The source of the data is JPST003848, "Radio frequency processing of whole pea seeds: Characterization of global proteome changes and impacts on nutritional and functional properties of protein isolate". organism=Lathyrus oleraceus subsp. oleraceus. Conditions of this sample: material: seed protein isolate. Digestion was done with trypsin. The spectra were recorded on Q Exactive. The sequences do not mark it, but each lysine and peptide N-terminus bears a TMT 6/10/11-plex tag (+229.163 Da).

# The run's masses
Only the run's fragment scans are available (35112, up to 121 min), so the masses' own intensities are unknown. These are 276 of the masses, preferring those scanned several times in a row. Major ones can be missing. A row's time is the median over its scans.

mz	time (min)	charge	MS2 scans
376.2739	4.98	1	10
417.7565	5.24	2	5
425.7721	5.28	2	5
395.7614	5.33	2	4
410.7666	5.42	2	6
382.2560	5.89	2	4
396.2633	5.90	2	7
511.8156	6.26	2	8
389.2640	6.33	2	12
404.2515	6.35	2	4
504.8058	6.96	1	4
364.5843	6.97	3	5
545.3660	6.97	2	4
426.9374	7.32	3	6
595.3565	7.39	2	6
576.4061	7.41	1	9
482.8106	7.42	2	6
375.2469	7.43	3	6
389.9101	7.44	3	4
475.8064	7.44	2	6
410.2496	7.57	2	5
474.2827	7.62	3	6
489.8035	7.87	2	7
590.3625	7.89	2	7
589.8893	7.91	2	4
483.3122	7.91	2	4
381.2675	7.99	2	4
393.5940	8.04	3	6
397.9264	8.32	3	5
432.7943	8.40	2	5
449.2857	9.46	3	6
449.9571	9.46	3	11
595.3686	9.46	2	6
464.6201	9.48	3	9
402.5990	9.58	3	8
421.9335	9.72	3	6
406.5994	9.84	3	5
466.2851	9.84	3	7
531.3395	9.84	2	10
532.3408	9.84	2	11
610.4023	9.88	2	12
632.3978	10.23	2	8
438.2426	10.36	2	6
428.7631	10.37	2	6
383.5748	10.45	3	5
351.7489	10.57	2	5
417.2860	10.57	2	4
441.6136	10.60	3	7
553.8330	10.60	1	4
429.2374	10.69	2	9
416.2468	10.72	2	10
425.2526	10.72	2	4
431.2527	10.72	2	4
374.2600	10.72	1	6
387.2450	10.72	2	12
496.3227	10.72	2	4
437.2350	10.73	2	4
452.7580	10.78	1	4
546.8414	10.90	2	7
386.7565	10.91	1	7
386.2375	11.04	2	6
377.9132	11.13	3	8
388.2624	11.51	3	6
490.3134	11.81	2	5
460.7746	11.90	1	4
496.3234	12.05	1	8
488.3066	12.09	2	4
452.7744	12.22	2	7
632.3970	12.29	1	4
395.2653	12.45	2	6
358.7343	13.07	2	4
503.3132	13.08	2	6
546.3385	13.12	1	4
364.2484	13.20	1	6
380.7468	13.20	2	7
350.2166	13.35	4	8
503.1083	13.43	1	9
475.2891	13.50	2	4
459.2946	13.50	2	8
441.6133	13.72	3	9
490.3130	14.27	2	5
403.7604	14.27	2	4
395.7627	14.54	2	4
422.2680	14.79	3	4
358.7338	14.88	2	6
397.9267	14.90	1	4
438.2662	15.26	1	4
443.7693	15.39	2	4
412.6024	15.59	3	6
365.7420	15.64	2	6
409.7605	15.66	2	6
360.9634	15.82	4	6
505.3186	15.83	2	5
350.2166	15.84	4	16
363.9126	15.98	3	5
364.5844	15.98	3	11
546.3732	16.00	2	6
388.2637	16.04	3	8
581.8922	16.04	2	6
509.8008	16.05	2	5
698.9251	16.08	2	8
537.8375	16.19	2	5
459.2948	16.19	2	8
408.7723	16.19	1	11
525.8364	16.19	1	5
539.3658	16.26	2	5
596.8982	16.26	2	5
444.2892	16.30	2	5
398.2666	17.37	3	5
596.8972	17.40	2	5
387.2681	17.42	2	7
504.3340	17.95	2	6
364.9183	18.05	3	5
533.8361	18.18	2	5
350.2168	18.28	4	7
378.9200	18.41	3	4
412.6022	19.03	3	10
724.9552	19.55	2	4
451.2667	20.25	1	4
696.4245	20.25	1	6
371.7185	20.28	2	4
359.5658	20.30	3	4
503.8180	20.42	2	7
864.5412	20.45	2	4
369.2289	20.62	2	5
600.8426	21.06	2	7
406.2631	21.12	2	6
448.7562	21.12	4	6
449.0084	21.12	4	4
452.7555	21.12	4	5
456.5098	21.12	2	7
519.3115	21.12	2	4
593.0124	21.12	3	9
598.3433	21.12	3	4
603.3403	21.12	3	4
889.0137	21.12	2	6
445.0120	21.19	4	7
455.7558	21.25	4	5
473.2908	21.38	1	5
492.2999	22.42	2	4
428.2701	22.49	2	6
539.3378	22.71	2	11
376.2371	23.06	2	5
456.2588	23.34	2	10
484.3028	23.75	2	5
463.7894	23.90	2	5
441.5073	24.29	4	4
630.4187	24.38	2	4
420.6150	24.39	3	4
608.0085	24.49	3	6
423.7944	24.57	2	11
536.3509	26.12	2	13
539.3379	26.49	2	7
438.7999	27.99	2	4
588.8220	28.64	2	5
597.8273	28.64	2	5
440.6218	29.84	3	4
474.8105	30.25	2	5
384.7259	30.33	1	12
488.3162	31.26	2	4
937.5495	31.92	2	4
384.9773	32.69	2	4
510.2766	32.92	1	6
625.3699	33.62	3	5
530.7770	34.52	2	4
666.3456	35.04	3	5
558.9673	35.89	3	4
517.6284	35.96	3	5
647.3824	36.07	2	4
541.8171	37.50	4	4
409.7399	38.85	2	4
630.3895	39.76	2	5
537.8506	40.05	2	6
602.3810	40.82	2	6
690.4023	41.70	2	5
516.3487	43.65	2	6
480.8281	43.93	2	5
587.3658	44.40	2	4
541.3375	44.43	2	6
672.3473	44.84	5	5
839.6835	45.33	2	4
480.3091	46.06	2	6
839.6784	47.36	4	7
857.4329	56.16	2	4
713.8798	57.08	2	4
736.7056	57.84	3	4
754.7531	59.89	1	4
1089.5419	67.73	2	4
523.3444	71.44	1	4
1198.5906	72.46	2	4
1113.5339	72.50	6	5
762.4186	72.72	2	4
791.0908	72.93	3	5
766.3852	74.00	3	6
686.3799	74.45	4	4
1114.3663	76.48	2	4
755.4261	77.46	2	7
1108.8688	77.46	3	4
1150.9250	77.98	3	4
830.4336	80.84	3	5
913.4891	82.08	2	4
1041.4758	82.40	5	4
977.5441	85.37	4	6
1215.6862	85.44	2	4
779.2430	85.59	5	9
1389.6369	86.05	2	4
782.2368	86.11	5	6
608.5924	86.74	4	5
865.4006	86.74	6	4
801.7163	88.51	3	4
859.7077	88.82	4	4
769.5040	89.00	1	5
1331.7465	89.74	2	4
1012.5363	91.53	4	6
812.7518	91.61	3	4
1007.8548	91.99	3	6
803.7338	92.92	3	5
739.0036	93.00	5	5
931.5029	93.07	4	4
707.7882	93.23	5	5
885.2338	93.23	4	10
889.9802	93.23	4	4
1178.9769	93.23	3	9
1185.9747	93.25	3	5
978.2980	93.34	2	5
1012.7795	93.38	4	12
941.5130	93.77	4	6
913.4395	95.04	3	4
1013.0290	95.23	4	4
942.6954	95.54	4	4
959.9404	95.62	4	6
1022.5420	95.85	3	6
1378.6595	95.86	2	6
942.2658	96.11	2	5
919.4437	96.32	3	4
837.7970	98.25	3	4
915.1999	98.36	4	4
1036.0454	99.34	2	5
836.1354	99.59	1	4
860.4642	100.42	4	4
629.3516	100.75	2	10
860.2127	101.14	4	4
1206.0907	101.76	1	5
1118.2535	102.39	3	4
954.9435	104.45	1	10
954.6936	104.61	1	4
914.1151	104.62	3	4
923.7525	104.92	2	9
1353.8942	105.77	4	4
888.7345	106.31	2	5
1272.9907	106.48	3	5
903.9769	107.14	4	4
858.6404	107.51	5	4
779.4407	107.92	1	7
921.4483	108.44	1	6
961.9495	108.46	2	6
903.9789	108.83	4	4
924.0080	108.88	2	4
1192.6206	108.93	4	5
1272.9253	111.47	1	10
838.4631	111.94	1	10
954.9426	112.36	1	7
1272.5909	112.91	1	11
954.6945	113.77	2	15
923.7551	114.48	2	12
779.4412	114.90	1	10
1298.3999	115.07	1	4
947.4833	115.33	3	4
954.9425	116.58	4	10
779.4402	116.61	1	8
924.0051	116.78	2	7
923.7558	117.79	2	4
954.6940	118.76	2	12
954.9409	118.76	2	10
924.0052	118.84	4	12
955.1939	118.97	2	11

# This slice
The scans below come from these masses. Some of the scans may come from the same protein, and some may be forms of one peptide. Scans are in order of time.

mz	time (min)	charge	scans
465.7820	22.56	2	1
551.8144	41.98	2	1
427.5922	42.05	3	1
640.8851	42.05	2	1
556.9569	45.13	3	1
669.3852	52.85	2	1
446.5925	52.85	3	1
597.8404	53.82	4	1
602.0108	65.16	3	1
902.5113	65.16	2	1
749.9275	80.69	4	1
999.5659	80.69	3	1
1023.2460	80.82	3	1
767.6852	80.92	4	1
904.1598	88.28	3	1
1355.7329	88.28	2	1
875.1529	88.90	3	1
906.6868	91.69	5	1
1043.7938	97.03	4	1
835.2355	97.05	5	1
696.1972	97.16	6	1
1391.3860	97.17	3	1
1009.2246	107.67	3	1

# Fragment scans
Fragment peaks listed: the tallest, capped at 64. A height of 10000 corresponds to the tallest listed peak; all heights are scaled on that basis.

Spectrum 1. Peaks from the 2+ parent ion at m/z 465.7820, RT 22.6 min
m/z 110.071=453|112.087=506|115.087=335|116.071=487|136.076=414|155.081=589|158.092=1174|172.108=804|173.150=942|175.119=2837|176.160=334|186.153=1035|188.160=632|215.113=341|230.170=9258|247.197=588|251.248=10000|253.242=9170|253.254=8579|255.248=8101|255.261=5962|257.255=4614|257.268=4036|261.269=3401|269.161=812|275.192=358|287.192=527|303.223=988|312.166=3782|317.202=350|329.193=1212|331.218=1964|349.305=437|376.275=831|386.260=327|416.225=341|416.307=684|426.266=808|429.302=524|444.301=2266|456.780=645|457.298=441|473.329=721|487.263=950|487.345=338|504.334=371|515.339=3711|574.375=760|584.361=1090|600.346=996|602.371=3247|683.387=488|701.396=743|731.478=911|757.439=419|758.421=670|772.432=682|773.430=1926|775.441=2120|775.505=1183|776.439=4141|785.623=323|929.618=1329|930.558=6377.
Rank 1: TIASPGR, probability 99%
From: Fructose-bisphosphate aldolase 1, chloroplastic (Q01516)
Fragment assignments:
112.087: immonium R-NH3
158.092: y1-NH3
175.119: y1
215.113: y2-NH3
230.170: tag ion
303.223: a1
312.166: y3-NH3
329.193: y3
331.218: b1
416.225: y4
416.307: a2
444.301: b2
456.780: parent-H2O++
487.263: y5
487.345: a3
515.339: b3
574.375: a4
584.361: b4-H2O
600.346: y6
602.371: b4
930.558: parent

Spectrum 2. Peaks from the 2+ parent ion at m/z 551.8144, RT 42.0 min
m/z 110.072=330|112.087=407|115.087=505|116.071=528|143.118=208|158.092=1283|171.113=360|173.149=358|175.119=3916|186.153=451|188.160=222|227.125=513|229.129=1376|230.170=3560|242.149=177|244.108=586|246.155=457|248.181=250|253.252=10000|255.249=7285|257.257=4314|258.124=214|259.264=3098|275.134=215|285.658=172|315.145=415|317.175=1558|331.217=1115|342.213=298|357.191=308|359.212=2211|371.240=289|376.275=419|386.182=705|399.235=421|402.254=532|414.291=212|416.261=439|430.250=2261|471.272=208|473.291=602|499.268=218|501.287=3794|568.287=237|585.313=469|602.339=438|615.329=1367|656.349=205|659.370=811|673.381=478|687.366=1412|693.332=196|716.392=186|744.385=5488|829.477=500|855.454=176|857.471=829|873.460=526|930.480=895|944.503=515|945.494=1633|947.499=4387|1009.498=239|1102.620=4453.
Rank 1: EAAWGLAR, probability 99%
From: Fructose-bisphosphate aldolase 1, chloroplastic (Q01516)
Fragment assignments:
112.087: immonium R-NH3
158.092: y1-NH3
175.119: y1
229.129: y2-NH3
230.170: tag ion
242.149: int(GLA)
246.155: y2
315.145: int(AWG)
331.217: a1
342.213: y3-NH3
357.191: int(WGL)
359.212: b1
386.182: int(AAWG)
399.235: y4-NH3
402.254: a2
416.261: y4
430.250: b2
473.291: a3
501.287: b3
585.313: y5-NH3
602.339: y5
656.349: y6-NH3
659.370: a4
673.381: y6
687.366: b4
716.392: a5
744.385: b5
829.477: a6
857.471: b6
1102.620: parent

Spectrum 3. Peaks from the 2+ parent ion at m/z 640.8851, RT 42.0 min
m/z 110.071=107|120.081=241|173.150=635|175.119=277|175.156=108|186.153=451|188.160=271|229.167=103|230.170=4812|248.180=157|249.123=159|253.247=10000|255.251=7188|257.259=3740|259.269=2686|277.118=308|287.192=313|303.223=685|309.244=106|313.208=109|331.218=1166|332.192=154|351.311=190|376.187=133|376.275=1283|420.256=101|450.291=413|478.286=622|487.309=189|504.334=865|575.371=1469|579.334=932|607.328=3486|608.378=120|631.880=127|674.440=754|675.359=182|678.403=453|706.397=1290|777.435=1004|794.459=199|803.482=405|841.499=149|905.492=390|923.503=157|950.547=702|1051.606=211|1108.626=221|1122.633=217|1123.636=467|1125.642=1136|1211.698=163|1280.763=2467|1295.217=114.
Rank 1: TFEVAQK, probability 99%
From: Fructose-bisphosphate aldolase 1, chloroplastic (Q01516)
Fragment assignments:
120.081: immonium F
230.170: tag ion
303.223: a1
331.218: b1
376.187: int(FEV)
376.275: y1
450.291: a2
478.286: b2
487.309: y2-NH3
504.334: y2
575.371: y3
579.334: a3
607.328: b3
631.880: parent-H2O++
674.440: y4
678.403: a4
706.397: b4
777.435: b5
803.482: y5
905.492: b6
950.547: y6
1280.763: parent

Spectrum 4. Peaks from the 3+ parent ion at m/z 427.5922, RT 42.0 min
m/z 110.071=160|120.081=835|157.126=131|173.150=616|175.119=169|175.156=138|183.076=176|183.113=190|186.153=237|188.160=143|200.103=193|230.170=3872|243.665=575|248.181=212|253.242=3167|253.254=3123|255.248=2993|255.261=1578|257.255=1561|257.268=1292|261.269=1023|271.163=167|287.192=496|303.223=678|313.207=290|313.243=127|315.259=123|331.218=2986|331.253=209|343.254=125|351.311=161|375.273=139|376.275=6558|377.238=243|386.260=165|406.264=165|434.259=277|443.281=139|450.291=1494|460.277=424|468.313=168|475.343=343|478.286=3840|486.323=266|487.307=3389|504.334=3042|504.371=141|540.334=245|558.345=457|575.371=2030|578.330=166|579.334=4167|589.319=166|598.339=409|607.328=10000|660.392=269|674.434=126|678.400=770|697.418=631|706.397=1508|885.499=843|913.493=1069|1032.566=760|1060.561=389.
The same neutral mass as scan 3, at another charge and at about the same time. Shared peaks include that scan's b1, b2, b3, b4, y1, y2, y3 and y4.
Rank 1: TFEVAQK, probability 99%
From: Fructose-bisphosphate aldolase 1, chloroplastic (Q01516)
Fragment assignments:
120.081: immonium F
200.103: int(AQ)
230.170: tag ion
303.223: a1
331.218: b1
376.275: y1
450.291: a2
460.277: b2-H2O
478.286: b2
486.323: y2-H2O
487.307: y2-NH3
504.334: y2
558.345: y3-NH3
575.371: y3
579.334: a3
589.319: b3-H2O
607.328: b3
674.434: y4
678.400: a4
706.397: b4

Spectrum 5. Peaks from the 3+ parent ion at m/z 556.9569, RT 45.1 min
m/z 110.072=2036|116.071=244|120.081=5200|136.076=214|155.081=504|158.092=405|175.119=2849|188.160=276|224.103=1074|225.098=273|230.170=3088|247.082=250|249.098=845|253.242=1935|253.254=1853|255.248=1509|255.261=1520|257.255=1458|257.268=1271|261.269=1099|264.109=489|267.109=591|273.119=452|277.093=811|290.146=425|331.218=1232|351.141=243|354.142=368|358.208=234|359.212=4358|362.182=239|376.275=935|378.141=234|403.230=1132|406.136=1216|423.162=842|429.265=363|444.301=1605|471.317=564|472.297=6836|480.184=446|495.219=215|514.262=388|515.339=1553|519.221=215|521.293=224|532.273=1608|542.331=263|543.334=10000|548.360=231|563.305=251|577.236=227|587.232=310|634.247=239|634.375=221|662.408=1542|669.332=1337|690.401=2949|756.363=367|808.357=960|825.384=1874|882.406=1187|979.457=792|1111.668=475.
Rank 1: none found

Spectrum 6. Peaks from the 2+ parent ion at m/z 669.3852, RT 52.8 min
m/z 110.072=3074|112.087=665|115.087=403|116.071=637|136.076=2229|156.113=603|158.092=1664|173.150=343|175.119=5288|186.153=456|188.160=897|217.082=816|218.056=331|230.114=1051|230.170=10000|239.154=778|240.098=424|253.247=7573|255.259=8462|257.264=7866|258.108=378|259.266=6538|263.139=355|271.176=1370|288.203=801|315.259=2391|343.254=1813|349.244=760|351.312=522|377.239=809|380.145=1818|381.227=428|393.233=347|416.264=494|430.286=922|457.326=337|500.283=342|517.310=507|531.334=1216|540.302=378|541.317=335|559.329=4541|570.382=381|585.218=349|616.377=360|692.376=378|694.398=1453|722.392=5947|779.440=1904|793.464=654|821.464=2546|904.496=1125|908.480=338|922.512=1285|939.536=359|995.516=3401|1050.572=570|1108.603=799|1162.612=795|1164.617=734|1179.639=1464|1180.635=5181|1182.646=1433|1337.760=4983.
Rank 1: ISEYVTQLR, probability 99%
From: Ferritin (KIW84_076769, A0A9D4W0Q4)
Fragment assignments:
112.087: immonium R-NH3
136.076: immonium Y
158.092: y1-NH3
175.119: y1
230.170: tag ion
271.176: y2-NH3
288.203: y2
315.259: a1
343.254: b1
380.145: int(SEY)
416.264: y3
430.286: b2
500.283: y4-NH3
517.310: y4
531.334: a3
541.317: b3-H2O
559.329: b3
616.377: y5
694.398: a4
722.392: b4
779.440: y6
793.464: a5
821.464: b5
904.496: b6-H2O
908.480: y7
922.512: b6
995.516: y8
1050.572: b7
1337.760: parent

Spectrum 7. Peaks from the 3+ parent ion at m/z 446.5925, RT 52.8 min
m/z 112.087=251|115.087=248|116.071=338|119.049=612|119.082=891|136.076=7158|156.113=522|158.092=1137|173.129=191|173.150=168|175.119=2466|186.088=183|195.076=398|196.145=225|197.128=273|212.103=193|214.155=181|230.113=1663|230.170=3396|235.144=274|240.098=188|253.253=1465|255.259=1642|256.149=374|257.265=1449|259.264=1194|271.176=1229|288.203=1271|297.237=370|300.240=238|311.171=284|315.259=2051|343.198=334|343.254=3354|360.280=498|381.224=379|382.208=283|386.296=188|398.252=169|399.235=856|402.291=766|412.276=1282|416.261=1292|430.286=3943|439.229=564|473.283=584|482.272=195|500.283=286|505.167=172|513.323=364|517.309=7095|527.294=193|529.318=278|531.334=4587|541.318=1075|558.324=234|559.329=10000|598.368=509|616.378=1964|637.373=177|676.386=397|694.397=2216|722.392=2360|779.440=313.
Same neutral mass as scan 6, at another charge and at about the same time. Recurring here: that scan's b3, b4, y1, y2, y3, y4, y5 and y6.
Rank 1: ISEYVTQLR, probability 99%
From: Ferritin (KIW84_076769, A0A9D4W0Q4)
Fragment assignments:
112.087: immonium R-NH3
136.076: immonium Y
158.092: y1-NH3
175.119: y1
212.103: int(TQ-H2O)
230.113: int(TQ)
230.170: tag ion
271.176: y2-NH3
288.203: y2
315.259: a1
343.198: int(TQL)
343.254: b1
398.252: y3-H2O
399.235: y3-NH3
402.291: a2
412.276: b2-H2O
416.261: y3
430.286: b2
500.283: y4-NH3
517.309: y4
531.334: a3
541.318: b3-H2O
559.329: b3
598.368: y5-H2O
616.378: y5
694.397: a4
722.392: b4
779.440: y6

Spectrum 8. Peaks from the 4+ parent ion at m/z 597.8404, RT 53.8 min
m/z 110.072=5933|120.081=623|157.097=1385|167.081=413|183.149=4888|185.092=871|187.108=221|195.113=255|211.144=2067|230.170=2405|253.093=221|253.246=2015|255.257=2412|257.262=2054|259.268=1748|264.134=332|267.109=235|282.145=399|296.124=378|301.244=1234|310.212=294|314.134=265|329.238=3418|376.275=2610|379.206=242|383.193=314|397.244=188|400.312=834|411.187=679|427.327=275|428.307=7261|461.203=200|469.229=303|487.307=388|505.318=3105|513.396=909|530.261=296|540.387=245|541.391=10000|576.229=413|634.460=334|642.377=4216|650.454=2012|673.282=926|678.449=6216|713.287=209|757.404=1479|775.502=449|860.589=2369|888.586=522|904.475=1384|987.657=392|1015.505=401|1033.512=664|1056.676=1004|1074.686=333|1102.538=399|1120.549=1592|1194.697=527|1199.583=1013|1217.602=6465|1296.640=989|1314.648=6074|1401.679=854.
Rank 1: VVLHPIVSPPSEFDHEK, probability 99%
From: Ferritin (KIW84_076769, A0A9D4W0Q4)
Fragment assignments:
110.072: immonium H
120.081: immonium F
157.097: int(SP-CO)
167.081: int(SP-H2O)
183.149: int(PI-CO)
185.092: int(SP)
187.108: int(VS)
195.113: int(PP)
211.144: int(PI)
230.170: tag ion
253.093: int(DH)
264.134: int(SPP-H2O)
267.109: int(HE)
282.145: int(SPP)
296.124: int(PSE-H2O)
301.244: a1
310.212: int(PIV)
314.134: int(PSE)
329.238: b1
376.275: y1
379.206: y4++
397.244: int(PIVS)
400.312: a2
411.187: int(PPSE)
428.307: b2
461.203: int(PSEF)
487.307: y2-H2O
505.318: y2
513.396: a3
541.391: b3
576.229: int(PSEFD)
642.377: y3
650.454: a4
673.282: int(PPSEFD)
678.449: b4
713.287: int(PSEFDH)
757.404: y4
775.502: b5
860.589: a6
888.586: b6
904.475: y5
987.657: b7
1015.505: y6-H2O
1033.512: y6
1056.676: b8-H2O
1074.686: b8
1102.538: y7-H2O
1120.549: y7
1199.583: y8-H2O
1217.602: y8
1296.640: y9-H2O
1314.648: y9
1401.679: y10

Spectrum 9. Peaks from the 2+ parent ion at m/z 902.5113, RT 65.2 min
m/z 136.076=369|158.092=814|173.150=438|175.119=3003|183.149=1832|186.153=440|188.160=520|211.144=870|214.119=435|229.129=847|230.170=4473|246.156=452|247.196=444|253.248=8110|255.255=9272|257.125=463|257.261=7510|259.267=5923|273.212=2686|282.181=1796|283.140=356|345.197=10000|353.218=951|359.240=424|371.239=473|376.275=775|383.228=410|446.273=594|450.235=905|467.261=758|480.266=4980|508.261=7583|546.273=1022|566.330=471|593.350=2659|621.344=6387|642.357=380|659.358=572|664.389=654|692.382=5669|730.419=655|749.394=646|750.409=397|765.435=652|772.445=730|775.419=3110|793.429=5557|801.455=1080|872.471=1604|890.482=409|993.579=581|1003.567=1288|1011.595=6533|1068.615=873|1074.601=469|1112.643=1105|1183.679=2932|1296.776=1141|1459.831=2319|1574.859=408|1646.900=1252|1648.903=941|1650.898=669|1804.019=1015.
Rank 1: DYLATPIAANVSLAR, probability 99%
From: Ferritin (KIW84_076769, A0A9D4W0Q4)
Fragment assignments:
136.076: immonium Y
158.092: y1-NH3
175.119: y1
183.149: int(PI-CO)
211.144: int(PI)
214.119: int(NV)
229.129: y2-NH3
230.170: tag ion
246.156: y2
257.125: int(AAN)
282.181: int(PIA)
345.197: b1
353.218: int(PIAA)
359.240: y3
383.228: int(LATP)
446.273: y4
467.261: int(PIAAN)
480.266: a2
508.261: b2
566.330: int(PIAANV)
593.350: a3
621.344: b3
642.357: y6-NH3
664.389: a4
692.382: b4
730.419: y7
765.435: a5
775.419: b5-H2O
793.429: b5
801.455: y8
872.471: b6-H2O
890.482: b6
993.579: y10-H2O
1003.567: b7
1011.595: y10
1074.601: b8
1112.643: y11
1183.679: y12
1459.831: y14
1804.019: parent

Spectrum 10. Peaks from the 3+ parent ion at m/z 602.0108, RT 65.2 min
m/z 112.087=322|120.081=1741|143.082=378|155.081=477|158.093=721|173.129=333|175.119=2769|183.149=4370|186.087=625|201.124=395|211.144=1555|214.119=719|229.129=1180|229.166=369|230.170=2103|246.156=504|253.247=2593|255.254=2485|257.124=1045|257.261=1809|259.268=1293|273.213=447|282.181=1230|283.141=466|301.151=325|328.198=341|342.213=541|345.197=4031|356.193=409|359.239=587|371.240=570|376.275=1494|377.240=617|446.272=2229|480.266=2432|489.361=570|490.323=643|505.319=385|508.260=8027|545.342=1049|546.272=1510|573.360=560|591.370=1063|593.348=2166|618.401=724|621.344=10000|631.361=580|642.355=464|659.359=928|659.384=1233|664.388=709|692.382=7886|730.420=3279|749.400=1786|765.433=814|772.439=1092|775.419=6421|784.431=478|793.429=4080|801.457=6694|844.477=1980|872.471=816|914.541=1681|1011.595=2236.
The same neutral mass as scan 9, in a different charge state and at about the same time. The peaks in common include scan 9's b5, y1, y2, y3, y4, y7, y8 and y10.
Rank 1: DYLATPIAANVSLAR, probability 99%
From: Ferritin (KIW84_076769, A0A9D4W0Q4)
Fragment assignments:
112.087: immonium R-NH3
143.082: int(AA)
158.093: y1-NH3
173.129: int(SL-CO)
175.119: y1
183.149: int(PI-CO)
186.087: int(AN)
201.124: int(SL)
211.144: int(PI)
214.119: int(NV)
229.129: y2-NH3
230.170: tag ion
246.156: y2
257.124: int(AAN)
282.181: int(PIA)
283.141: int(NVS-H2O)
301.151: int(NVS)
342.213: y3-NH3
345.197: b1
356.193: int(AANV)
359.239: y3
446.272: y4
480.266: a2
508.260: b2
545.342: y5
593.348: a3
621.344: b3
642.355: y6-NH3
659.384: y6
664.388: a4
692.382: b4
730.420: y7
765.433: a5
775.419: b5-H2O
784.431: y8-NH3
793.429: b5
801.457: y8
872.471: b6-H2O
914.541: y9
1011.595: y10

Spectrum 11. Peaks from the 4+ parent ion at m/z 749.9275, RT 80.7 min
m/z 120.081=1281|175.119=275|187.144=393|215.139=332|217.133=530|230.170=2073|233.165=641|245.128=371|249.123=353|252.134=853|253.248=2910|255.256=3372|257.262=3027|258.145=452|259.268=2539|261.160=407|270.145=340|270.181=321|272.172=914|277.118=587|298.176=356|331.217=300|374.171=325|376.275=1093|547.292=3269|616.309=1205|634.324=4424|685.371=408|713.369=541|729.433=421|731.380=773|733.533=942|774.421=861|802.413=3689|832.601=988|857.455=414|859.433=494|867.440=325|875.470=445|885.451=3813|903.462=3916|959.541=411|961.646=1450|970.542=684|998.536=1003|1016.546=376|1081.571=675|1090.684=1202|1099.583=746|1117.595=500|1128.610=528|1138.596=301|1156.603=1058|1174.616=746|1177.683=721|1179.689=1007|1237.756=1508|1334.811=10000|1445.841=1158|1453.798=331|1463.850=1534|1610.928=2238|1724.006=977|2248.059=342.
Rank 1: TTDSPATLTGVIFEPFEEVKK, probability 99%
From: Ferritin (KIW84_076769, A0A9D4W0Q4)
Fragment assignments:
120.081: immonium F
187.144: int(TL-CO)
215.139: int(TL)
217.133: int(PF-CO)
230.170: tag ion
233.165: int(IF-CO)
245.128: int(PF)
249.123: int(FE-CO)
252.134: int(PAT-H2O)
258.145: int(TGV)
261.160: int(IF)
270.145: int(PAT)
270.181: int(GVI)
277.118: int(FE)
331.217: b1
374.171: int(FEP)
376.275: y1
547.292: b3
616.309: b4-H2O
634.324: b4
713.369: b5-H2O
731.380: b5
733.533: y2
774.421: a6
802.413: b6
832.601: y3
875.470: a7
885.451: b7-H2O
903.462: b7
959.541: int(PFEEVK)
961.646: y4
998.536: b8-H2O
1016.546: b8
1090.684: y5
1099.583: b9-H2O
1117.595: b9
1156.603: b10-H2O
1174.616: b10
1237.756: y6
1334.811: y7
1445.841: y8-H2O
1463.850: y8
1610.928: y9
1724.006: y10

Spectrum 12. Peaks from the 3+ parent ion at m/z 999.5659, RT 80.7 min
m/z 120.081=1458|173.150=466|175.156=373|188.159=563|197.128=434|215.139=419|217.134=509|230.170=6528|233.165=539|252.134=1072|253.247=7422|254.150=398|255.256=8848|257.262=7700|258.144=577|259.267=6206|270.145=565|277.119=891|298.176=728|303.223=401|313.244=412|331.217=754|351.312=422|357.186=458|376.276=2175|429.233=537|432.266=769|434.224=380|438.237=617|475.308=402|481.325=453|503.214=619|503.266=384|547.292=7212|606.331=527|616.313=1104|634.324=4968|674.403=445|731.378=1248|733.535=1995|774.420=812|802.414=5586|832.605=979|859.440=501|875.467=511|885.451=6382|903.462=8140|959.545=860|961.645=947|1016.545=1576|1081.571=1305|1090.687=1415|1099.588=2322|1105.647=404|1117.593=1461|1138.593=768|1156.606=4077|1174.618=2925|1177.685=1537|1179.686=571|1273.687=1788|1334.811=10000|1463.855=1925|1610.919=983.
The same neutral mass as scan 11, at another charge and at about the same time. Recurring here: that scan's y1, y2, y3, y4, y5, y7, y8 and y9.
Rank 1: TTDSPATLTGVIFEPFEEVKK, probability 99%
From: Ferritin (KIW84_076769, A0A9D4W0Q4)
Fragment assignments:
120.081: immonium F
197.128: int(TL-H2O)
215.139: int(TL)
230.170: tag ion
252.134: int(PAT-H2O)
258.144: int(TGV)
270.145: int(PAT)
277.119: int(FE)
303.223: a1
331.217: b1
376.276: y1
432.266: b2
481.325: y4++
503.214: int(EPFE)
547.292: b3
606.331: a4
616.313: b4-H2O
634.324: b4
731.378: b5
733.535: y2
774.420: a6
802.414: b6
832.605: y3
875.467: a7
885.451: b7-H2O
903.462: b7
959.545: int(PFEEVK)
961.645: y4
1016.545: b8
1090.687: y5
1099.588: b9-H2O
1117.593: b9
1156.606: b10-H2O
1174.618: b10
1273.687: b11
1334.811: y7
1463.855: y8
1610.919: y9

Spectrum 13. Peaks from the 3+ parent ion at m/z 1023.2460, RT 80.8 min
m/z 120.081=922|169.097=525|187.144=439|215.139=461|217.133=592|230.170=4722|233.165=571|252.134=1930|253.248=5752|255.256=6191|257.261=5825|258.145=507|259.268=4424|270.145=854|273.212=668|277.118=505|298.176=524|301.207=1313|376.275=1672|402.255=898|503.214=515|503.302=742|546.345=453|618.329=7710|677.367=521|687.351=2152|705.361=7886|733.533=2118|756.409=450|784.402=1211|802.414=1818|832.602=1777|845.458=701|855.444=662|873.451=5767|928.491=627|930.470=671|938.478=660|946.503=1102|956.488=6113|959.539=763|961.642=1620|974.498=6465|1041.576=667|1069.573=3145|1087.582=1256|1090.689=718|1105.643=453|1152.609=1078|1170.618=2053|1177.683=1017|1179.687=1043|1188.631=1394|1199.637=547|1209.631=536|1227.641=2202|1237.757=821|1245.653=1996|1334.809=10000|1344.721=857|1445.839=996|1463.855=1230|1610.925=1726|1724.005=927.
Compared with scan 11, the neutral mass is about 71.04 Da heavier. Recurring here: scan 11's y3, y4, y5, y6, y7, y8, y9 and y10. Moved by the same mass: that scan's b1 to 402.255 (b2 here), b3 to 618.329 (b4 here), b4 to 705.361 (b5 here), b5 to 802.414 (b6 here), b6 to 873.451 (b7 here).
Rank 1: ATTDSPATLTGVIFEPFEEVKK, probability 99%
From: Ferritin (KIW84_076769, A0A9D4W0Q4)
Fragment assignments:
120.081: immonium F
169.097: int(PA)
187.144: int(TL-CO)
215.139: int(TL)
230.170: tag ion
252.134: int(PAT-H2O)
258.145: int(TGV)
270.145: int(PAT)
273.212: a1
277.118: int(FE)
301.207: b1
376.275: y1
402.255: b2
503.214: int(EPFE)
503.302: b3
618.329: b4
677.367: a5
687.351: b5-H2O
705.361: b5
733.533: y2
784.402: b6-H2O
802.414: b6
832.602: y3
845.458: a7
855.444: b7-H2O
873.451: b7
946.503: a8
956.488: b8-H2O
959.539: int(PFEEVK)
961.642: y4
974.498: b8
1069.573: b9-H2O
1087.582: b9
1090.689: y5
1170.618: b10-H2O
1188.631: b10
1227.641: b11-H2O
1237.757: y6
1245.653: b11
1334.809: y7
1344.721: b12
1445.839: y8-H2O
1463.855: y8
1610.925: y9
1724.005: y10

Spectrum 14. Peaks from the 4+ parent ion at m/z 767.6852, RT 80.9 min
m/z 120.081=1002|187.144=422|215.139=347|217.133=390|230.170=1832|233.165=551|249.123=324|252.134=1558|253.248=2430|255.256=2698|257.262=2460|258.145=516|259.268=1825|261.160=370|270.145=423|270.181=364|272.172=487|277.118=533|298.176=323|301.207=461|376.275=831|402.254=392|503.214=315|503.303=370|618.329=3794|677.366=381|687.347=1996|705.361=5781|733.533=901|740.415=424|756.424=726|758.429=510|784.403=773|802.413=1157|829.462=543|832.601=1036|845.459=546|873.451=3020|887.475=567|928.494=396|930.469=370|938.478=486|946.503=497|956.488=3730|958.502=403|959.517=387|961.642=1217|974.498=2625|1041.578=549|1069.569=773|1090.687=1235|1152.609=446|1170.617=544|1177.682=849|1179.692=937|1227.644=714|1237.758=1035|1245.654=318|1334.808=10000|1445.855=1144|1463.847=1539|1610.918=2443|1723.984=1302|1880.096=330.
Same neutral mass as scan 13, at another charge and at about the same time. Shared peaks include scan 13's y2, y3, y4, y5, y6, y7, y8 and y9.
Rank 1: ATTDSPATLTGVIFEPFEEVKK, probability 99%
From: Ferritin (KIW84_076769, A0A9D4W0Q4)
Fragment assignments:
120.081: immonium F
187.144: int(TL-CO)
215.139: int(TL)
230.170: tag ion
233.165: int(IF-CO)
249.123: int(FE-CO)
252.134: int(PAT-H2O)
258.145: int(TGV)
261.160: int(IF)
270.145: int(PAT)
270.181: int(GVI)
277.118: int(FE)
301.207: b1
376.275: y1
402.254: b2
503.214: int(EPFE)
503.303: b3
618.329: b4
677.366: a5
687.347: b5-H2O
705.361: b5
733.533: y2
784.403: b6-H2O
802.413: b6
832.601: y3
845.459: a7
873.451: b7
946.503: a8
956.488: b8-H2O
961.642: y4
974.498: b8
1069.569: b9-H2O
1090.687: y5
1170.617: b10-H2O
1227.644: b11-H2O
1237.758: y6
1245.654: b11
1334.808: y7
1463.847: y8
1610.918: y9
1880.096: y12

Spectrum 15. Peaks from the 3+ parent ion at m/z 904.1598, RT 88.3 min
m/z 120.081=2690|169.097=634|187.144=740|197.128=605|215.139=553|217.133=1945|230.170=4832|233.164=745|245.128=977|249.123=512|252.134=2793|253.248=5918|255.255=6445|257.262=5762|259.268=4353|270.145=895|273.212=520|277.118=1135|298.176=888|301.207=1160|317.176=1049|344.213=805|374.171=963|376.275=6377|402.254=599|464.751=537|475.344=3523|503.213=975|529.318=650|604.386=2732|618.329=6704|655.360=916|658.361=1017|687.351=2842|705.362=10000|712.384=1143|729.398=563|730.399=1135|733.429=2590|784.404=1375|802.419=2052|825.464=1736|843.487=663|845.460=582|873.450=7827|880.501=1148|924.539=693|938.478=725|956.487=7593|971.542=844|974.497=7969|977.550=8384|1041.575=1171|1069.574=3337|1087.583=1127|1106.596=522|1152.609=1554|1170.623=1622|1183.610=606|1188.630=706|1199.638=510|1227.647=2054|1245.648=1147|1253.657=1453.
Relative to scan 14, this peptide measures about 357.25 Da lighter. Recurring here: that scan's b2, b4, b5, b6, b7, b8, b11 and y1. Shifted by that mass: scan 14's y3 to 475.344 (y2 here), y4 to 604.386 (y3 here), y5 to 733.429 (y4 here), y6 to 880.501 (y5 here), y7 to 977.550 (y6 here).
Rank 1: ATTDSPATLTGVIFEPFEEVK, probability 99%
From: Ferritin (KIW84_076769, A0A9D4W0Q4)
Fragment assignments:
120.081: immonium F
169.097: int(PA)
187.144: int(TL-CO)
197.128: int(TL-H2O)
215.139: int(TL)
217.133: int(PF-CO)
230.170: tag ion
245.128: int(PF)
249.123: int(FE-CO)
252.134: int(PAT-H2O)
270.145: int(PAT)
273.212: a1
277.118: int(FE)
301.207: b1
374.171: int(FEP)
376.275: y1
402.254: b2
475.344: y2
503.213: int(EPFE)
604.386: y3
618.329: b4
687.351: b5-H2O
705.362: b5
733.429: y4
784.404: b6-H2O
802.419: b6
845.460: a7
873.450: b7
880.501: y5
956.487: b8-H2O
974.497: b8
977.550: y6
1069.574: b9-H2O
1087.583: b9
1106.596: y7
1170.623: b10-H2O
1188.630: b10
1227.647: b11-H2O
1245.648: b11
1253.657: y8

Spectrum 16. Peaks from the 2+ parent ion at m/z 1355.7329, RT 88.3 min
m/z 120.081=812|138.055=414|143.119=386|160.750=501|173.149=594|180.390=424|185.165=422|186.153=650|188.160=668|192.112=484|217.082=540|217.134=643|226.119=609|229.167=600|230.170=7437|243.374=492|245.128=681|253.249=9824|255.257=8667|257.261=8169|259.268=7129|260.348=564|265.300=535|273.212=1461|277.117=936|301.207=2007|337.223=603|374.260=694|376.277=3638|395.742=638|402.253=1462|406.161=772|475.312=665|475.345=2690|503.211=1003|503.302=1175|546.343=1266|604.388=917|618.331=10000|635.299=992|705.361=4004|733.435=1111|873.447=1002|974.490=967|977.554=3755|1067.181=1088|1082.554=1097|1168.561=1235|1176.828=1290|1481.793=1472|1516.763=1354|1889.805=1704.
Same neutral mass as scan 15, in a different charge state and at about the same time. Shared peaks include scan 15's b5, b7, b8, y1, y2, y3, y4 and y6.
Rank 1: ATTDSPATLTGVIFEPFEEVK, probability 99%
From: Ferritin (KIW84_076769, A0A9D4W0Q4)
Fragment assignments:
120.081: immonium F
230.170: tag ion
273.212: a1
301.207: b1
374.260: a2
376.277: y1
402.253: b2
406.161: int(FEE)
475.312: a3
475.345: y2
503.211: int(EPFE)
503.302: b3
604.388: y3
618.331: b4
705.361: b5
733.435: y4
873.447: b7
974.490: b8
977.554: y6

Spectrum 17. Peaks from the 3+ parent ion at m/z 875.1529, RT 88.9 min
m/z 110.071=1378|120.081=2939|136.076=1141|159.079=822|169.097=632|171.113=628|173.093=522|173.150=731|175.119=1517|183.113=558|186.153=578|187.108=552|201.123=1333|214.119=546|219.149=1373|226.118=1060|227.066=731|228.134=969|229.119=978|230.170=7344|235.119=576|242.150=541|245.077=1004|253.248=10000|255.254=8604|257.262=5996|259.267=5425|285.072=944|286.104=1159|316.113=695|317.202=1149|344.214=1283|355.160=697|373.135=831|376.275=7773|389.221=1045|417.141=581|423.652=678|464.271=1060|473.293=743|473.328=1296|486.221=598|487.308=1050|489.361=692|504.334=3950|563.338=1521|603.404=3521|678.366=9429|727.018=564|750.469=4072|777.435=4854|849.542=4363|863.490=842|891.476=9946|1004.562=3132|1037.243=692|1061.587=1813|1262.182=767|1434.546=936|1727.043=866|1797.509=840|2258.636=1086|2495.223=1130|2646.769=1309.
Rank 1: SFVDVNIGAEDLDGIVFVQK, probability 99%
From: Carbohydrate-binding-like fold protein (KIW84_030888, A0A9D4XPR4)
Fragment assignments:
120.081: immonium F
171.113: int(IG)
201.123: int(DL-CO)
214.119: int(VN)
227.066: int(ED-H2O)
228.134: int(NI)
229.119: int(DL)
230.170: tag ion
242.150: int(IGA)
245.077: int(ED)
316.113: int(AED)
317.202: b1
373.135: int(GAED)
376.275: y1
464.271: b2
487.308: y2-NH3
504.334: y2
563.338: b3
603.404: y3
678.366: b4
750.469: y4
777.435: b5
849.542: y5
891.476: b6
1004.562: b7
1061.587: b8

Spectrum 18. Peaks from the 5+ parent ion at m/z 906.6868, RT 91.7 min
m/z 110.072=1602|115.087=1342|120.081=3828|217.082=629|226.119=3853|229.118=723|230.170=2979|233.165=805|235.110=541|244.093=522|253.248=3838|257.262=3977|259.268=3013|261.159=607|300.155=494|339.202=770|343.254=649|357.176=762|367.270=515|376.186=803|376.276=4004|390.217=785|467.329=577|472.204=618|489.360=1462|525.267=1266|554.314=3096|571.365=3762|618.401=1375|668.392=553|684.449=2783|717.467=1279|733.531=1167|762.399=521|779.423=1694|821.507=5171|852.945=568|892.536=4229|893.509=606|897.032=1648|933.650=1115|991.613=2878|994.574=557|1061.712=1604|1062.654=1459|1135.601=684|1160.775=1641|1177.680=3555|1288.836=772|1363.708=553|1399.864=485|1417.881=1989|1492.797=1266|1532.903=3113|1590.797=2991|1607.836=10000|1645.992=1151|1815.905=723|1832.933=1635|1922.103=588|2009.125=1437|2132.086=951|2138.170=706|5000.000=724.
Rank 1: LLN(deam)LHAVADSNNDPQLADFIESEFLDEQVQSIKK, probability 98%
From: Ferritin (KIW84_076769, A0A9D4W0Q4)
Fragment assignments:
110.072: immonium H
120.081: immonium F
217.082: int(ES)
226.119: int(PQ)
229.118: int(LN(deam))
230.170: tag ion
233.165: int(FI-CO)
261.159: int(FI)
300.155: int(LAD)
339.202: int(PQL)
343.254: b1
357.176: int(EQV)
367.270: y2++
376.186: int(DFI)
376.276: y1
467.329: y4++
472.204: int(DEQV)
525.267: int(PQLAD)
571.365: b3
684.449: b4
733.531: y2
821.507: b5
852.945: b14++
897.032: y11++
933.650: y4
991.613: b7
1061.712: y5
1062.654: b8
1160.775: y6
1177.680: b9
1288.836: y7
1399.864: y8-H2O
1417.881: y8
1492.797: b12
1532.903: y9
1590.797: b13-NH3
1607.836: b13
1645.992: y10
1815.905: b15-NH3
1832.933: b15
1922.103: y12
2009.125: y13
2132.086: b18
2138.170: y14

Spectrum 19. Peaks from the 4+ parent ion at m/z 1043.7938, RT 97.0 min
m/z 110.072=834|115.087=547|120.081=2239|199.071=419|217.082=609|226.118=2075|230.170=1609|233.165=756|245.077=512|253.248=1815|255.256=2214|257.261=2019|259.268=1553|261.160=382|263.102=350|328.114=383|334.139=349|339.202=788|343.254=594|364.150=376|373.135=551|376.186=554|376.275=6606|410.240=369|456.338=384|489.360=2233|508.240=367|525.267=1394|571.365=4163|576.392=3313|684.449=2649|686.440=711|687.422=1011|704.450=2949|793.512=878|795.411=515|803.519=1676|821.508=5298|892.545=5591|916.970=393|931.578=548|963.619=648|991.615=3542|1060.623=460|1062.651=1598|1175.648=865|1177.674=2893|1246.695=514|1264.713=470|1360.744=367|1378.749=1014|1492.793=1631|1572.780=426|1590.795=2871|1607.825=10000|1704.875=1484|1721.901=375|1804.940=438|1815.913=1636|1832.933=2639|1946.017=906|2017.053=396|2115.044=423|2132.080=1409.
Against scan 18, the neutral mass is about 357.25 Da lighter. Shared peaks include that scan's b7, b8, b9, b12, b13, b15, b18 and y1. Shifted by that mass: scan 18's y4 to 576.392 (y3 here), y5 to 704.450 (y4 here), y6 to 803.519 (y5 here), y7 to 931.578 (y6 here), y8 to 1060.623 (y7 here).
Rank 1: LLN(deam)LHAVADSNNDPQLADFIESEFLDEQVQSIK, probability 99%
From: Ferritin (KIW84_076769, A0A9D4W0Q4)
Fragment assignments:
110.072: immonium H
120.081: immonium F
199.071: int(ES-H2O)
217.082: int(ES)
226.118: int(PQ)
230.170: tag ion
233.165: int(FI-CO)
245.077: int(DE)
261.160: int(FI)
263.102: int(DF)
334.139: int(ADF)
339.202: int(PQL)
343.254: b1
364.150: int(SEF)
373.135: int(DEQ)
376.186: int(DFI)
376.275: y1
410.240: int(PQLA)
456.338: b2
489.360: y2
525.267: int(PQLAD)
571.365: b3
576.392: y3
684.449: b4
686.440: y4-H2O
687.422: y4-NH3
704.450: y4
793.512: a5
795.411: b13-H2O++
803.519: y5
821.508: b5
892.545: b6
916.970: b15++
931.578: y6
963.619: a7
991.615: b7
1060.623: y7
1062.651: b8
1175.648: y8
1177.674: b9
1246.695: b10-H2O
1264.713: b10
1360.744: b11-H2O
1378.749: b11
1492.793: b12
1590.795: b13-NH3
1607.825: b13
1704.875: b14
1804.940: a15
1815.913: b15-NH3
1832.933: b15
1946.017: b16
2017.053: b17
2115.044: b18-NH3
2132.080: b18

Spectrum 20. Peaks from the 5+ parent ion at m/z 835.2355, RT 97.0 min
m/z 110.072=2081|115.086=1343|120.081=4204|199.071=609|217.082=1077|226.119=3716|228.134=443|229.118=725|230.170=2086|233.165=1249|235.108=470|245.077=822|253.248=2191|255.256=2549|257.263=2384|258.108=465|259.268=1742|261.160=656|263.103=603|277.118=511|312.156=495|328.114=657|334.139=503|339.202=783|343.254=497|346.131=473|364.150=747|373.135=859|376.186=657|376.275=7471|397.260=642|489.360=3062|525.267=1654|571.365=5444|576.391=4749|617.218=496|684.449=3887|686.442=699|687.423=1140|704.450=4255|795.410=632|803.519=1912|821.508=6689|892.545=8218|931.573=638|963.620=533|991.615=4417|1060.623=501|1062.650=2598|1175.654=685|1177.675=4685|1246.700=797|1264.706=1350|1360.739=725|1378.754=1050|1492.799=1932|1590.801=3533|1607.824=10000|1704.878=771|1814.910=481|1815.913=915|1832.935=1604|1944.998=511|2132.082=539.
The same neutral mass as scan 19, at another charge and at about the same time. Recurring here: scan 19's y1, y2, y3, y4, y5, y6, y7 and y8.
Rank 1: LLN(deam)LHAVADSNNDPQLADFIESEFLDEQVQSIK, probability 98%
From: Ferritin (KIW84_076769, A0A9D4W0Q4)
Fragment assignments:
110.072: immonium H
120.081: immonium F
199.071: int(ES-H2O)
217.082: int(ES)
226.119: int(PQ)
228.134: int(QV)
229.118: int(LN(deam))
230.170: tag ion
233.165: int(FI-CO)
235.108: int(DF-CO)
245.077: int(DE)
258.108: int(EQ)
261.160: int(FI)
263.103: int(DF)
277.118: int(EF)
334.139: int(ADF)
339.202: int(PQL)
343.254: b1
364.150: int(SEF)
373.135: int(DEQ)
376.186: int(DFI)
376.275: y1
489.360: y2
525.267: int(PQLAD)
571.365: b3
576.391: y3
684.449: b4
686.442: y4-H2O
687.423: y4-NH3
704.450: y4
795.410: b13-H2O++
803.519: y5
821.508: b5
892.545: b6
931.573: y6
963.620: a7
991.615: b7
1060.623: y7
1062.650: b8
1175.654: y8
1177.675: b9
1246.700: b10-H2O
1264.706: b10
1360.739: b11-H2O
1378.754: b11
1492.799: b12
1590.801: b13-NH3
1607.824: b13
1704.878: b14
1814.910: b15-H2O
1815.913: b15-NH3
1832.935: b15
2132.082: b18

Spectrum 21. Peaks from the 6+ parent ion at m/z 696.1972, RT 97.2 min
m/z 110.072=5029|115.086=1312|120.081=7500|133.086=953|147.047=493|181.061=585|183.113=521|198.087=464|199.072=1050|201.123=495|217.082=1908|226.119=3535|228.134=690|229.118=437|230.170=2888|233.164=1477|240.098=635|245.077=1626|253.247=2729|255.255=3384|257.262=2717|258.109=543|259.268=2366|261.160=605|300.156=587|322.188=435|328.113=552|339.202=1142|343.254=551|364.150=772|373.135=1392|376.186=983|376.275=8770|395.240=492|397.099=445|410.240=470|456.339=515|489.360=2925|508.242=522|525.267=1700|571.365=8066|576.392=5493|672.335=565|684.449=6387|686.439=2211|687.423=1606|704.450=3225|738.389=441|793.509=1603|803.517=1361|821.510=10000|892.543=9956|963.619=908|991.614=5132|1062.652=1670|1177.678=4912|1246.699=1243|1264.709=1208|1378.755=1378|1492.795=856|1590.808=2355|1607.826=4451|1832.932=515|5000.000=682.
Same neutral mass as scan 20, at another charge and at about the same time. The peaks in common include that scan's b12, b13, b15, y1, y2, y3, y4 and y5.
Rank 1: LLN(deam)LHAVADSNNDPQLADFIESEFLDEQVQSIK, probability 99%
From: Ferritin (KIW84_076769, A0A9D4W0Q4)
Fragment assignments:
110.072: immonium H
120.081: immonium F
183.113: int(SI-H2O)
199.072: int(ES-H2O)
201.123: int(SI)
217.082: int(ES)
226.119: int(PQ)
228.134: int(QV)
229.118: int(LN(deam))
230.170: tag ion
233.164: int(FI-CO)
240.098: int(EQ-H2O)
245.077: int(DE)
258.109: int(EQ)
261.160: int(FI)
300.156: int(LAD)
322.188: int(LHA)
339.202: int(PQL)
343.254: b1
364.150: int(SEF)
373.135: int(DEQ)
376.186: int(DFI)
376.275: y1
410.240: int(PQLA)
456.339: b2
489.360: y2
525.267: int(PQLAD)
571.365: b3
576.392: y3
672.335: int(PQLADF)
684.449: b4
686.439: y4-H2O
687.423: y4-NH3
704.450: y4
738.389: b12-NH3++
793.509: a5
803.517: y5
821.510: b5
892.543: b6
963.619: a7
991.614: b7
1062.652: b8
1177.678: b9
1246.699: b10-H2O
1264.709: b10
1378.755: b11
1492.795: b12
1590.808: b13-NH3
1607.826: b13
1832.932: b15

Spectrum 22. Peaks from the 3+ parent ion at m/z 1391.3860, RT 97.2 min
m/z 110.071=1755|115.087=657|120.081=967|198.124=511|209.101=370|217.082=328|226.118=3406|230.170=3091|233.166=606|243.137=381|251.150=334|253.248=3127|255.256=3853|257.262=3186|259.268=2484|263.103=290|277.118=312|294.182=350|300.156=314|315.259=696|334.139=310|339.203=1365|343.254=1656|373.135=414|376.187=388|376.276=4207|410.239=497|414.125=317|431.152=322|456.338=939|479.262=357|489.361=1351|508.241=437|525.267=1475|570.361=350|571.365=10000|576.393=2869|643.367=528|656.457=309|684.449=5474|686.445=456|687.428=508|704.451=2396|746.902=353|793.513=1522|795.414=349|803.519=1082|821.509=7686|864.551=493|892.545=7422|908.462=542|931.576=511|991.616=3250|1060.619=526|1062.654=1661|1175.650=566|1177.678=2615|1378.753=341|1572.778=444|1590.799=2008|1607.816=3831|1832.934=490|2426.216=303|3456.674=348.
Same neutral mass as scan 21, at another charge and at about the same time. Shared peaks include that scan's b11, b13, b15, y1, y2, y3, y4 and y5.
Rank 1: LLN(deam)LHAVADSNNDPQLADFIESEFLDEQVQSIK, probability 99%
From: Ferritin (KIW84_076769, A0A9D4W0Q4)
Fragment assignments:
110.071: immonium H
120.081: immonium F
198.124: int(PQ-CO)
217.082: int(ES)
226.118: int(PQ)
230.170: tag ion
251.150: int(LH)
263.103: int(DF)
277.118: int(EF)
300.156: int(LAD)
315.259: a1
334.139: int(ADF)
339.203: int(PQL)
343.254: b1
373.135: int(DEQ)
376.187: int(DFI)
376.276: y1
410.239: int(PQLA)
431.152: int(DSNN)
456.338: b2
479.262: int(LN(deam)LH)
489.361: y2
525.267: int(PQLAD)
571.365: b3
576.393: y3
656.457: a4
684.449: b4
686.445: y4-H2O
687.428: y4-NH3
704.451: y4
746.902: b12++
793.513: a5
795.414: b13-H2O++
803.519: y5
821.509: b5
864.551: a6
892.545: b6
908.462: b15-NH3++
931.576: y6
991.616: b7
1060.619: y7
1062.654: b8
1175.650: y8
1177.678: b9
1378.753: b11
1590.799: b13-NH3
1607.816: b13
1832.934: b15

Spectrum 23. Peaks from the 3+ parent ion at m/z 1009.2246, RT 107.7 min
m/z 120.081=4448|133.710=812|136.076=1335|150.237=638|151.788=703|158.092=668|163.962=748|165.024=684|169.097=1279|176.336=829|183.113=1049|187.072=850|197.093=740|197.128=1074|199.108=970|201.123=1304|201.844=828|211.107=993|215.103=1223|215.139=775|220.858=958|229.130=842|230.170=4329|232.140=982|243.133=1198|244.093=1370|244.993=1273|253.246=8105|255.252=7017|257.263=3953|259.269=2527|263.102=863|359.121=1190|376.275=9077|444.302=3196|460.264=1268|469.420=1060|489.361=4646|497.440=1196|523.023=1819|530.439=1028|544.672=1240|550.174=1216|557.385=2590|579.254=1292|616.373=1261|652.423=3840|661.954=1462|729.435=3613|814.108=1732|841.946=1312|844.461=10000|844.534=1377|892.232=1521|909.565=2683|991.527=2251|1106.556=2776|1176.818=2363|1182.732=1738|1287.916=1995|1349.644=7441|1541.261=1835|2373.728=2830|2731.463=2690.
Rank 1: TLLGDDFDDQIEVDVIVGSLYLK, probability 90%
From: Saccharopine dehydrogenase (NAD(+), L-glutamate-forming) (KIW84_040717, A0A9D4XAT3)
Fragment assignments:
120.081: immonium F
136.076: immonium Y
183.113: int(SL-H2O)
201.123: int(SL)
215.103: int(VD)
215.139: int(IE-CO)
230.170: tag ion
243.133: int(IE)
244.093: int(DQ)
263.102: int(DF)
359.121: int(DDQ)
376.275: y1
444.302: b2
489.361: y2
557.385: b3
652.423: y3
729.435: b5
844.461: b6
909.565: y6
991.527: b7
1106.556: b8
1349.644: b10

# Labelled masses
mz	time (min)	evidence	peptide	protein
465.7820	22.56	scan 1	TIASPGR	Fructose-bisphosphate aldolase 1, chloroplastic (Q01516)
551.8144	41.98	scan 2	EAAWGLAR	Fructose-bisphosphate aldolase 1, chloroplastic (Q01516)
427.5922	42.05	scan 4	TFEVAQK	Fructose-bisphosphate aldolase 1, chloroplastic (Q01516)
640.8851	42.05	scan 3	TFEVAQK	Fructose-bisphosphate aldolase 1, chloroplastic (Q01516)
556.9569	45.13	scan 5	no label	-
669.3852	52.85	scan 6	ISEYVTQLR	Ferritin (A0A9D4W0Q4)
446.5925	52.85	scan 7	ISEYVTQLR	Ferritin (A0A9D4W0Q4)
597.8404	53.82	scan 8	VVLHPIVSPPSEFDHEK	Ferritin (A0A9D4W0Q4)
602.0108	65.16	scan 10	DYLATPIAANVSLAR	Ferritin (A0A9D4W0Q4)
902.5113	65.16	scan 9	DYLATPIAANVSLAR	Ferritin (A0A9D4W0Q4)
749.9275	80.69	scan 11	TTDSPATLTGVIFEPFEEVKK	Ferritin (A0A9D4W0Q4)
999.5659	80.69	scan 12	TTDSPATLTGVIFEPFEEVKK	Ferritin (A0A9D4W0Q4)
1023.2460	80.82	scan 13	ATTDSPATLTGVIFEPFEEVKK	Ferritin (A0A9D4W0Q4)
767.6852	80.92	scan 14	ATTDSPATLTGVIFEPFEEVKK	Ferritin (A0A9D4W0Q4)
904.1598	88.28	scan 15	ATTDSPATLTGVIFEPFEEVK	Ferritin (A0A9D4W0Q4)
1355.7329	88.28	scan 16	ATTDSPATLTGVIFEPFEEVK	Ferritin (A0A9D4W0Q4)
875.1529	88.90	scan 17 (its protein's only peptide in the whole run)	SFVDVNIGAEDLDGIVFVQK	Carbohydrate-binding-like fold protein (A0A9D4XPR4) (rests on one peptide)
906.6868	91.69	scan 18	LLN(deam)LHAVADSNNDPQLADFIESEFLDEQVQSIKK	Ferritin (A0A9D4W0Q4)
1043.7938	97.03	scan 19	LLN(deam)LHAVADSNNDPQLADFIESEFLDEQVQSIK	Ferritin (A0A9D4W0Q4)
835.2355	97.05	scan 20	LLN(deam)LHAVADSNNDPQLADFIESEFLDEQVQSIK	Ferritin (A0A9D4W0Q4)
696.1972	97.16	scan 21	LLN(deam)LHAVADSNNDPQLADFIESEFLDEQVQSIK	Ferritin (A0A9D4W0Q4)
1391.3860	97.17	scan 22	LLN(deam)LHAVADSNNDPQLADFIESEFLDEQVQSIK	Ferritin (A0A9D4W0Q4)
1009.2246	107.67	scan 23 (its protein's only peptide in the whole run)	TLLGDDFDDQIEVDVIVGSLYLK	Saccharopine dehydrogenase (NAD(+), L-glutamate-forming) (A0A9D4XAT3) (rests on one peptide)

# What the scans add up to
- Scans 1, 2, 3 and 4: 3 peptides of Fructose-bisphosphate aldolase 1, chloroplastic (Q01516). These scans cover residues 19-25, 161-168 and 197-203 of its 356 residues.
- Scans 6, 7, 8, 9, 10, 11, 12, 13, 14, 15, 16, 18, 19, 20, 21 and 22: 8 peptides of Ferritin (KIW84_076769, A0A9D4W0Q4). These scans cover residues 46-82, 153-169 and 190-232 of its 250 residues.